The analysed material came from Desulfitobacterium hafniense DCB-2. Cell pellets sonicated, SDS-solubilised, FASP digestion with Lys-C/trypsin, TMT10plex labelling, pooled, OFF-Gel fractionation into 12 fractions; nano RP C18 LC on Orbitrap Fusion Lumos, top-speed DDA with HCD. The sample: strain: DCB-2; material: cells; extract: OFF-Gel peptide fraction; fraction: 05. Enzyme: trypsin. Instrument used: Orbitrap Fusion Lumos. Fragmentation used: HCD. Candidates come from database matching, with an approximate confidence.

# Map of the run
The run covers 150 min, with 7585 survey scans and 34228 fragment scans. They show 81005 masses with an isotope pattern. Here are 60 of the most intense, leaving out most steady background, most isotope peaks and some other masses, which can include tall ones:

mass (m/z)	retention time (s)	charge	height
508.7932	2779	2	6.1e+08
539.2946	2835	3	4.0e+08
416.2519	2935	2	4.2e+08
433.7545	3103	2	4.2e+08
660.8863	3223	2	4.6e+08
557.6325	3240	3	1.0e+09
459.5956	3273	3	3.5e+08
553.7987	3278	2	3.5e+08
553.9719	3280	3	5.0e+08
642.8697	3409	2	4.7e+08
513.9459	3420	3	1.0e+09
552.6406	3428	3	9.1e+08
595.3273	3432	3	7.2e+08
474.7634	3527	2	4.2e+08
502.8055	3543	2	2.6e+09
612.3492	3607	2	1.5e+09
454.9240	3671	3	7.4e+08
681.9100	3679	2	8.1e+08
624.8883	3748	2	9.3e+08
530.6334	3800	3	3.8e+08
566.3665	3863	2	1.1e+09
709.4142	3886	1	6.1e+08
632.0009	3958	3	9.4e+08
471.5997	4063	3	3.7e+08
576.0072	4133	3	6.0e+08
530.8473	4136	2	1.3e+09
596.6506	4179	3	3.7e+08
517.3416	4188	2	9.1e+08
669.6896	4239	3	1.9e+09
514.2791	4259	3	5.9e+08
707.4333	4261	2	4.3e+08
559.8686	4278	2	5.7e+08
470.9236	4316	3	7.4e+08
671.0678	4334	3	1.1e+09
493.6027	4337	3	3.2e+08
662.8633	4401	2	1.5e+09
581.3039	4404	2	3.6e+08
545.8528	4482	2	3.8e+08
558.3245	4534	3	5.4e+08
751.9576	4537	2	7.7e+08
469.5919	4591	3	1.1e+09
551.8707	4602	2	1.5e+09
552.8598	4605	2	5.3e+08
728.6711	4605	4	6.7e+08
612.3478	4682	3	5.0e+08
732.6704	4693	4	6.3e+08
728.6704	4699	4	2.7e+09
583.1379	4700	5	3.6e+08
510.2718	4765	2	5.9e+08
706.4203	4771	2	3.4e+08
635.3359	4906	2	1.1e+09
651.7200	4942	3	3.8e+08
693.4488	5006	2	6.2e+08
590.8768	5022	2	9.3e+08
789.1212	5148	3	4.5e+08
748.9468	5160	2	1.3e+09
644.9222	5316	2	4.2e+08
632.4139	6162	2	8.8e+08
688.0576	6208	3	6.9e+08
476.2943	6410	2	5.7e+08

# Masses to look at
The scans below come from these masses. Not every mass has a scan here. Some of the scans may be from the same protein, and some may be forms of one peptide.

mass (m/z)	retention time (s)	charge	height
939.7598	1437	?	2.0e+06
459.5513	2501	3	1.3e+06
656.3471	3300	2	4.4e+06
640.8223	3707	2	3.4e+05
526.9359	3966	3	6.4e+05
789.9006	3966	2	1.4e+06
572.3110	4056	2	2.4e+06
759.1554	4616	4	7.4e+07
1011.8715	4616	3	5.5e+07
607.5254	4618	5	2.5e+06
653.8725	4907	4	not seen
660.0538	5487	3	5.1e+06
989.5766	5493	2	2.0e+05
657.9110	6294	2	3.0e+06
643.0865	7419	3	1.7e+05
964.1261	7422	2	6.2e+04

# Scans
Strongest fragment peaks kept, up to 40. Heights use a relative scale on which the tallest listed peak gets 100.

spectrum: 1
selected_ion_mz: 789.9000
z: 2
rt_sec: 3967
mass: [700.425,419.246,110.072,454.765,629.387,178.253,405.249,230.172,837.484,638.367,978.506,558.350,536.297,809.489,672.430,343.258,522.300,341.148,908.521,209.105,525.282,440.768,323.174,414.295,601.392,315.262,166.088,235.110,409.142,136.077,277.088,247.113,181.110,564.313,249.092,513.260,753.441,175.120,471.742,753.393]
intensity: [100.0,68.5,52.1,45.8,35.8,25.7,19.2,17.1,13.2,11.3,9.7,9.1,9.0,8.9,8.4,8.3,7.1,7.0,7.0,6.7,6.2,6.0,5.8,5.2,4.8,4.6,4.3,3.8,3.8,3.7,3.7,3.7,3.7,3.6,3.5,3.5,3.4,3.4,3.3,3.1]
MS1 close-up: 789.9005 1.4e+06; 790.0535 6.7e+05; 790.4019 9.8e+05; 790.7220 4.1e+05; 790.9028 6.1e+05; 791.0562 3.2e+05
Annotated peaks: immonium H 110.072, immonium Y 136.077, internal-AH-28 181.110, internal-AH 209.105, cleaved tag 230.172, internal-AY 235.110, internal-VM(+15.99) 247.113, internal-M(+15.99)E-28 249.092, internal-M(+15.99)E 277.088, a_1 315.262, b_1 343.258, y_3 409.142, b_2 414.295, b_7(2+) 419.246, b_8(2+) 454.765, b_9(2+) 536.297, b_4 558.350, a_5 601.392, b_5 629.387, a_6 672.430, b_6 700.425, a_7 809.489, b_7 837.484, b_8 908.521
Interpretation: (+229.16)-IAGSAAHAYVM(+15.99)EN
Estimated confidence: 99%
Other possibilities: none
Protein: Urocanate reductase (Dhaf_4309, B8FUP4)

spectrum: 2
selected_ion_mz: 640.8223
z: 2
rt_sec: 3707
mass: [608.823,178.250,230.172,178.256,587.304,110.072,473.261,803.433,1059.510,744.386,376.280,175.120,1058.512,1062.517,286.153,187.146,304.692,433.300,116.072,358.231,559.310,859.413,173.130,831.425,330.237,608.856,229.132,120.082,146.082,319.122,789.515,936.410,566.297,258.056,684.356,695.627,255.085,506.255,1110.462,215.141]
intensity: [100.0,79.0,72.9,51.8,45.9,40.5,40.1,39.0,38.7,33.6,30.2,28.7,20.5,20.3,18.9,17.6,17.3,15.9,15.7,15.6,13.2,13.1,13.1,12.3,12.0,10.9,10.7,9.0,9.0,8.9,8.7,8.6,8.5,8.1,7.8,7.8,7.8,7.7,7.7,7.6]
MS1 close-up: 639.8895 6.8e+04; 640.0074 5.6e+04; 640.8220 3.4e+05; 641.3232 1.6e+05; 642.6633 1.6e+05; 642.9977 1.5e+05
Annotated peaks: immonium F 120.082, y_1 175.120, cleaved tag 230.172, y_2-17 286.153, a_1 330.237, b_1 358.231, b_2 473.261, a_3 559.310, b_3 587.304, prec-64(2+) 608.823, b_4 684.356, y_6-64 744.386, a_5 803.433, b_5 831.425, y_7-64 859.413
Interpretation: (+229.16)-QDNPFM(+15.99)QR
Estimated confidence: 99%
Other possibilities: none
Protein: Zinc-finger domain-containing protein (Dhaf_1113, B8FZU9)

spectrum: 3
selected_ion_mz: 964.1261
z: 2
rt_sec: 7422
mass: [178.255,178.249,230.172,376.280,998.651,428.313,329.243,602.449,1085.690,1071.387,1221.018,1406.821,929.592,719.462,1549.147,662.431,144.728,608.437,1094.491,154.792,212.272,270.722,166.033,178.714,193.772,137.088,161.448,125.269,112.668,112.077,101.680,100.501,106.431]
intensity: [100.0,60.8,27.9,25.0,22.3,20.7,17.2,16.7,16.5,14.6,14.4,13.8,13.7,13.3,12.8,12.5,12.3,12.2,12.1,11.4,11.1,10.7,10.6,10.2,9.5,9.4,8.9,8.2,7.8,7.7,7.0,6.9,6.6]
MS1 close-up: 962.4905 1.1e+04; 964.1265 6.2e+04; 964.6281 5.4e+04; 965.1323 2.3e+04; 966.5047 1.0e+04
Annotated peaks: cleaved tag 230.172, b_1 329.243, y_1 376.280, b_2 428.313, y_3 602.449, b_7 929.592, y_7 998.651, y_8 1085.690
Interpretation: (+229.16)-VVITSISPLADLIK(+229.16)
Estimated confidence: 90%
Other possibilities: none
Protein: Periplasmic solute binding protein (Dhaf_2998, B8FYU8)

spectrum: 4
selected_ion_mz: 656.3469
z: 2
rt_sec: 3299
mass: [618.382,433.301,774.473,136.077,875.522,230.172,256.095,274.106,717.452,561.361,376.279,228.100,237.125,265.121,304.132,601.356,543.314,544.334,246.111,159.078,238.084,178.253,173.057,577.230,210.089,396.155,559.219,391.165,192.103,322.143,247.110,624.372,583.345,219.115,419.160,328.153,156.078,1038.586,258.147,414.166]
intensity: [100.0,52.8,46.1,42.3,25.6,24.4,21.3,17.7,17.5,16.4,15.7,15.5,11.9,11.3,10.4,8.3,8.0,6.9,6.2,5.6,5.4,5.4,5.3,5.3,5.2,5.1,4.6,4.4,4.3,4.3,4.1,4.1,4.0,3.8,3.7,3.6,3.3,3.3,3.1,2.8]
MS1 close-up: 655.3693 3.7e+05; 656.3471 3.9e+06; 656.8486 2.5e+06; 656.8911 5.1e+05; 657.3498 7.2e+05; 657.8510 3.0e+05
Annotated peaks: immonium Y 136.077, internal-GT 159.078, b_2 173.057, cleaved tag 230.172, internal-TY-28 237.125, a_3 246.111, internal-TY-18 247.110, b_3-18 256.095, internal-TGV 258.147, internal-TY 265.121, b_3 274.106, internal-GTY-18 304.132, internal-GTY 322.143, y_1 376.279, b_4-18 419.160, y_2 433.301, y_3-17 544.334, y_3 561.361, b_6-18 577.230, y_4-17 601.356, y_4 618.382, y_5 717.452, y_6 774.473, y_7 875.522, y_8 1038.586
Interpretation: DGTYTGVGQGK(+229.16)
Estimated confidence: 99%
Other possibilities: none
Protein: Urocanate reductase (Dhaf_4309, B8FUP4)

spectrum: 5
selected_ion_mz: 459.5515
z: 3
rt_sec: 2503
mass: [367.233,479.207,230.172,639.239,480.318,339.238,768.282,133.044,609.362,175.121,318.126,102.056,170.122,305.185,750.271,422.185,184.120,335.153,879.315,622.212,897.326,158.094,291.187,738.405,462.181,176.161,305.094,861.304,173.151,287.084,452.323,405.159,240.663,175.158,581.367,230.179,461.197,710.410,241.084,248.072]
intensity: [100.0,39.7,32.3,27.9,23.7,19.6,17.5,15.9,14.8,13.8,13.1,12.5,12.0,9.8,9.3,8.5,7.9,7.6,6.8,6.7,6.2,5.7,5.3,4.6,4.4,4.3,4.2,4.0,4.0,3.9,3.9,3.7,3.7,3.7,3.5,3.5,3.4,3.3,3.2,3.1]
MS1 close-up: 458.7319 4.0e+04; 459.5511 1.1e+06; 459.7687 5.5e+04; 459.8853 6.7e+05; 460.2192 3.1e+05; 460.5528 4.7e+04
Annotated peaks: immonium E 102.056, immonium C(cam) 133.044, y_1-17 158.094, y_1 175.121, b_1(2+) 184.120, cleaved tag 230.172, b_2(2+) 240.663, internal-SC(+57.02) 248.072, internal-C(+57.02)GS-18 287.084, internal-C(+57.02)GS 305.094, b_3(2+) 305.185, y_2-17 318.126, y_2 335.153, a_1 339.238, b_1 367.233, y_3-17 405.159, y_3 422.185, a_2 452.323, y_4-18 461.197, y_4-17 462.181, y_4 479.207, b_2 480.318, a_3 581.367, b_3 609.362, y_5-17 622.212, y_5 639.239, a_4 710.410, b_4 738.405, y_6-18 750.271, y_6 768.282, y_7-18 879.315, y_7 897.326
Interpretation: (+229.16)-HLEEC(+57.02)GSC(+57.02)R
Estimated confidence: 99%
Other possibilities: none
Protein: Zinc-finger domain-containing protein (Dhaf_1113, B8FZU9)

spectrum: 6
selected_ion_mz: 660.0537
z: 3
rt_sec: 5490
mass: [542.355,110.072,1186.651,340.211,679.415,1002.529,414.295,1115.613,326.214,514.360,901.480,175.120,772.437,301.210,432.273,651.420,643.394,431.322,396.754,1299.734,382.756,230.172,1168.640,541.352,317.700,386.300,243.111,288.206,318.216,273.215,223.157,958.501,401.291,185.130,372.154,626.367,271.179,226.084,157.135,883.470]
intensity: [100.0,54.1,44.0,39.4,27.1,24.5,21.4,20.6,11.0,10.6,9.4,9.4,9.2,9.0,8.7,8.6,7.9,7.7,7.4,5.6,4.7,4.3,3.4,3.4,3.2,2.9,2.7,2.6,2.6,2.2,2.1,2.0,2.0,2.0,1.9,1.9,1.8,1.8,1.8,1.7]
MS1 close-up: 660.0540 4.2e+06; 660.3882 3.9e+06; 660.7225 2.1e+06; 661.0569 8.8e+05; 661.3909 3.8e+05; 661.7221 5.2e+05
Annotated peaks: immonium H 110.072, internal-IA-28 157.135, y_1 175.120, internal-IA 185.130, cleaved tag 230.172, internal-NQ 243.111, y_2-17 271.179, a_1 273.215, y_2 288.206, b_1 301.210, b_4(2+) 340.211, internal-ENQ 372.154, a_2 386.300, b_5(2+) 396.754, y_3 401.291, b_2 414.295, b_6(2+) 432.273, a_3 514.360, b_3 542.355, y_5-17 626.367, y_5 643.394, a_4 651.420, b_4 679.415, y_6 772.437, y_7-18 883.470, y_7 901.480, y_8 1002.529, y_9 1115.613, y_10-18 1168.640, y_10 1186.651, y_11 1299.734
Interpretation: (+229.16)-ALQHIALTEENQLLR
Estimated confidence: 99%
Other possibilities: none
Protein: Stage 0 sporulation protein A homolog (Dhaf_0198, B8FZI3)

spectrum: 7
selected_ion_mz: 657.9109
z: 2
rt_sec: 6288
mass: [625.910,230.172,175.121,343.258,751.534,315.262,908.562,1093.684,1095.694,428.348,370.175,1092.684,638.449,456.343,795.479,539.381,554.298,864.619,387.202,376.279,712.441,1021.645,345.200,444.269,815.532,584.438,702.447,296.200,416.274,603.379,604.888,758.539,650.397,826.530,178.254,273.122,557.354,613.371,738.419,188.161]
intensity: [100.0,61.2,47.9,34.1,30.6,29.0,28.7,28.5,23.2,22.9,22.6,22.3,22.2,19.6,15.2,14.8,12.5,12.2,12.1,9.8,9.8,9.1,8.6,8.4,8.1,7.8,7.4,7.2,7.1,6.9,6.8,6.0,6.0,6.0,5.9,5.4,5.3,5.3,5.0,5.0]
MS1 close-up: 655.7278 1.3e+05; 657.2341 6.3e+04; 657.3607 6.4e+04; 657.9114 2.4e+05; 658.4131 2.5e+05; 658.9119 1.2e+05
Annotated peaks: y_1 175.121, cleaved tag 230.172, y_2-17 273.122, a_1 315.262, b_1 343.258, y_3-17 370.175, y_3 387.202, a_2 428.348, b_2 456.343, b_3-64 539.381, b_3 603.379, y_5 613.371, prec-64(2+) 625.910, b_4-64 638.449, b_4 702.447, y_6 712.441, b_5-64 751.534, y_7-64 795.479, b_5 815.532, b_6-64 864.619, y_8-64 908.562
Interpretation: (+229.16)-IIM(+15.99)VLIPDR
Estimated confidence: 99%
Other possibilities: none
Protein: CheW protein (Dhaf_4120, B8FTN7)

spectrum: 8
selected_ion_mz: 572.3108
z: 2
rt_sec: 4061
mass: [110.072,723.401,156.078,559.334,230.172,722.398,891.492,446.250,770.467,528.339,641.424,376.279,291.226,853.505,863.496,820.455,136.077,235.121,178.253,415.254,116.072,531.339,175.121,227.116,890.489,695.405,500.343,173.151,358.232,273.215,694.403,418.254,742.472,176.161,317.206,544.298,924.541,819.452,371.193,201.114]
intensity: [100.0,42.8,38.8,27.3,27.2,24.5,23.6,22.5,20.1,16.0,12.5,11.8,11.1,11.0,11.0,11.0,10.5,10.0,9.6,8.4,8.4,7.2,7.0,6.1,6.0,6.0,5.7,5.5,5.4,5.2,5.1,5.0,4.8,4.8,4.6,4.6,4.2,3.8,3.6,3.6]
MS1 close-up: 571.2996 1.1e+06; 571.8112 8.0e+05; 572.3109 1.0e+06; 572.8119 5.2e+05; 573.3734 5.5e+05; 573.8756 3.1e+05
Annotated peaks: immonium H 110.072, y_1 156.078, y_2 227.116, cleaved tag 230.172, b_1 358.232, b_2 415.254, a_3 500.343, b_3 528.339, b_4 641.424, a_5 742.472, b_5 770.467, b_6-64 853.505, b_7-64 924.541
Interpretation: (+229.16)-QGLLEM(+15.99)AH
Estimated confidence: 99%
Other possibilities: none
Protein: Stage 0 sporulation protein A homolog (Dhaf_0198, B8FZI3)

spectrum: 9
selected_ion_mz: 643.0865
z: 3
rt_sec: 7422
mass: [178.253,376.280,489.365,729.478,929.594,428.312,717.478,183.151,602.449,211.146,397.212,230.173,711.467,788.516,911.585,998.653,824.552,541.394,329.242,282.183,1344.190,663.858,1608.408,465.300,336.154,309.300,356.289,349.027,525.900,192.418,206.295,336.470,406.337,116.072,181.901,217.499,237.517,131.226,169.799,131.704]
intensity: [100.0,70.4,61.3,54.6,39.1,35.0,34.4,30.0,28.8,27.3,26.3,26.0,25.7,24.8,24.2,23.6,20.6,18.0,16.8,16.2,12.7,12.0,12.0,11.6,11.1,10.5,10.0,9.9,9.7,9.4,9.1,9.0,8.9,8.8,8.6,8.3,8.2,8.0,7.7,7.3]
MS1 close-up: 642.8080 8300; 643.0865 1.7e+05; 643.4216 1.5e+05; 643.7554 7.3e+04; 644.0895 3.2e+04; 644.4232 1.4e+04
The same neutral mass as scan 3, at another charge and at about the same time. The peaks in common include scan 3's b_1, b_2, b_7, y_1, y_3 and y_7.
Annotated peaks: internal-PL-28 183.151, internal-PL 211.146, cleaved tag 230.173, internal-PLA 282.183, b_1 329.242, y_1 376.280, internal-PLAD 397.212, b_2 428.312, y_2 489.365, b_3 541.394, y_3 602.449, b_5-18 711.467, y_4 717.478, b_5 729.478, y_5 788.516, b_6-18 824.552, b_7-18 911.585, b_7 929.594, y_7 998.653
Interpretation: (+229.16)-VVITSISPLADLIK(+229.16)
Estimated confidence: 99%
Other possibilities: none
Protein: Periplasmic solute binding protein (Dhaf_2998, B8FYU8)

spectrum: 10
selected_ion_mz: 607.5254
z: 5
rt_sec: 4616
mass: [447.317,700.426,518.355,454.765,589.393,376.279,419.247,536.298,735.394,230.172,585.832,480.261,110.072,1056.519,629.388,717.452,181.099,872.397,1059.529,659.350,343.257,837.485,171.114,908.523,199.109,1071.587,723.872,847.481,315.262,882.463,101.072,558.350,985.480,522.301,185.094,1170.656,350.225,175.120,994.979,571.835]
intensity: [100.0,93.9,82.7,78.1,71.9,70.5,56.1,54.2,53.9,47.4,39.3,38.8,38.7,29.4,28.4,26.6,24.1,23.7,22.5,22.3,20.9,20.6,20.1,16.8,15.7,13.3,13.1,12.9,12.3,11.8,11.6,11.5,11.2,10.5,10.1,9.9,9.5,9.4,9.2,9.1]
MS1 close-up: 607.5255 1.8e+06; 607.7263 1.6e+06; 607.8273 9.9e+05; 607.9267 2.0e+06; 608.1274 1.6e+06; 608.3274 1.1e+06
Relative to scan 1, the neutral mass is about 1454.81 Da heavier. Shared peaks include that scan's b_4, b_5, b_6, b_7, b_7(2+), b_8, b_8(2+) and b_9(2+).
Annotated peaks: immonium Q 101.072, immonium H 110.072, internal-PT-28 171.114, internal-PT-18 181.099, internal-PT 199.109, cleaved tag 230.172, a_1 315.262, b_1 343.257, y_1 376.279, b_7(2+) 419.247, y_2 447.317, b_8(2+) 454.765, y_3 518.355, b_9(2+) 536.298, b_4 558.350, b_10(2+) 585.832, y_4 589.393, b_5 629.388, b_11(2+) 659.350, b_6 700.426, y_5 717.452, b_12(2+) 723.872, b_7 837.485, b_8 908.523, b_18-17(2+) 994.979, b_9 1071.587, b_10 1170.656
Interpretation: (+229.16)-IAGSAAHAYVM(+15.99)ENGGTTEPTIQAAAK(+229.16)
Estimated confidence: 99%
Other possibilities: none
Protein: Urocanate reductase (Dhaf_4309, B8FUP4)

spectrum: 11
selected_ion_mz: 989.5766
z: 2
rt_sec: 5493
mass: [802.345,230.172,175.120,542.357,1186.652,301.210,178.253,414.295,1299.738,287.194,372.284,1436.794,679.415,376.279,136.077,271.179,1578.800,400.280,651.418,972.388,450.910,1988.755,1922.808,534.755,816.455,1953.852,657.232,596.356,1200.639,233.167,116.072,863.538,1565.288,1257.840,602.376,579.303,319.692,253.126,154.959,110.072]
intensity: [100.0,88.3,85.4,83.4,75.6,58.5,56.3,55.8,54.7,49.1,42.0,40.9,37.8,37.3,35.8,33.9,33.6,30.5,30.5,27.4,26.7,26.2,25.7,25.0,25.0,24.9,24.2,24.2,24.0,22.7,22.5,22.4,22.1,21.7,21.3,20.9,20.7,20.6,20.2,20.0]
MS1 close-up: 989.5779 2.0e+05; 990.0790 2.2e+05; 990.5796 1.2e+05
Same neutral mass as scan 6, at another charge and at about the same time. The peaks in common include that scan's b_1, b_2, b_3, b_4, y_1, y_10 and y_11.
Annotated peaks: immonium H 110.072, y_1 175.120, cleaved tag 230.172, y_2-17 271.179, b_1 301.210, b_2 414.295, b_3 542.357, a_4 651.418, b_4 679.415, b_6 863.538, y_10 1186.652, y_11 1299.738, y_12 1436.794
Interpretation: (+229.16)-ALQHIALTEENQLLR
Estimated confidence: 99%
Other possibilities: none
Protein: Stage 0 sporulation protein A homolog (Dhaf_0198, B8FZI3)

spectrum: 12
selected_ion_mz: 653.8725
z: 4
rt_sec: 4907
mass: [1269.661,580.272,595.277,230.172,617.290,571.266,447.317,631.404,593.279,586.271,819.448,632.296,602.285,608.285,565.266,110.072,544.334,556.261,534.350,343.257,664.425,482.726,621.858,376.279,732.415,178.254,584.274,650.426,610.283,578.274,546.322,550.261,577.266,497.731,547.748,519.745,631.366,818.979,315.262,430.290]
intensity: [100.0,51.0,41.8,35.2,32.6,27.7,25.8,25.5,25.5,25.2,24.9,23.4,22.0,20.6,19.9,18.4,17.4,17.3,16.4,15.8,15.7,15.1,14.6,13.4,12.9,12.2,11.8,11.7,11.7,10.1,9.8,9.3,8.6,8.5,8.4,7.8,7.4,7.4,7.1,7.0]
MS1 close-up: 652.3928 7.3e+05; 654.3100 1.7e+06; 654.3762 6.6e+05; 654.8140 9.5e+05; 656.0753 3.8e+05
Annotated peaks: immonium H 110.072, cleaved tag 230.172, y_1 376.279, y_2-17 430.290, y_2 447.317, y_3 534.350, b_13(3+) 546.322, y_4 631.404, b_10(2+) 664.425, b_13(2+) 818.979
Interpretation: (+229.16)-YGLTVLRPVVHGDESEPSAK(+229.16)
Estimated confidence: 90%
Other possibilities: none
Protein: Periplasmic solute binding protein (Dhaf_2998, B8FYU8)

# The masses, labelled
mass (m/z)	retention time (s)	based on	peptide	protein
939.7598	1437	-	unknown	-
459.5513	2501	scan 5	(+229.16)-HLEEC(+57.02)GSC(+57.02)R	Zinc-finger domain-containing protein (B8FZU9)
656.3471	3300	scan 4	DGTYTGVGQGK(+229.16)	Urocanate reductase (B8FUP4)
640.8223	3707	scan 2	(+229.16)-QDNPFM(+15.99)QR	Zinc-finger domain-containing protein (B8FZU9)
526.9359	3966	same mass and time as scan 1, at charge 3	(+229.16)-IAGSAAHAYVM(+15.99)EN	Urocanate reductase (B8FUP4)
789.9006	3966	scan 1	(+229.16)-IAGSAAHAYVM(+15.99)EN	Urocanate reductase (B8FUP4)
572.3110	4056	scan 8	(+229.16)-QGLLEM(+15.99)AH	Stage 0 sporulation protein A homolog (B8FZI3)
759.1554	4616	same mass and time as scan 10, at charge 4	(+229.16)-IAGSAAHAYVM(+15.99)ENGGTTEPTIQAAAK(+229.16)	Urocanate reductase (B8FUP4)
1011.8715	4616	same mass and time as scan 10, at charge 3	(+229.16)-IAGSAAHAYVM(+15.99)ENGGTTEPTIQAAAK(+229.16)	Urocanate reductase (B8FUP4)
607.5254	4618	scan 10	(+229.16)-IAGSAAHAYVM(+15.99)ENGGTTEPTIQAAAK(+229.16)	Urocanate reductase (B8FUP4)
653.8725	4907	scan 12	(+229.16)-YGLTVLRPVVHGDESEPSAK(+229.16)	Periplasmic solute binding protein (B8FYU8)
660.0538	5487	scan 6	(+229.16)-ALQHIALTEENQLLR	Stage 0 sporulation protein A homolog (B8FZI3)
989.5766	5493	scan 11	(+229.16)-ALQHIALTEENQLLR	Stage 0 sporulation protein A homolog (B8FZI3)
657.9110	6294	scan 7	(+229.16)-IIM(+15.99)VLIPDR	CheW protein (B8FTN7)
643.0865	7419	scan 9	(+229.16)-VVITSISPLADLIK(+229.16)	Periplasmic solute binding protein (B8FYU8)
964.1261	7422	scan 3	(+229.16)-VVITSISPLADLIK(+229.16)	Periplasmic solute binding protein (B8FYU8)

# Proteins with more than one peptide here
- Scans 1, 4 and 10: 3 peptides of Urocanate reductase (Dhaf_4309, B8FUP4). These scans cover residues 475-500 and 514-524 of its 598 residues.
- Scans 2 and 5: 2 peptides of Zinc-finger domain-containing protein (Dhaf_1113, B8FZU9). These scans cover residues 35-43 and 180-187 of its 374 residues.
- Scans 3, 9 and 12: 2 peptides of Periplasmic solute binding protein (Dhaf_2998, B8FYU8). These scans cover residues 39-52 and 236-255 of its 328 residues.
- Scans 6, 8 and 11: 2 peptides of Stage 0 sporulation protein A homolog (Dhaf_0198, B8FZI3). These scans cover residues 119-133 and 230-237 of its 461 residues.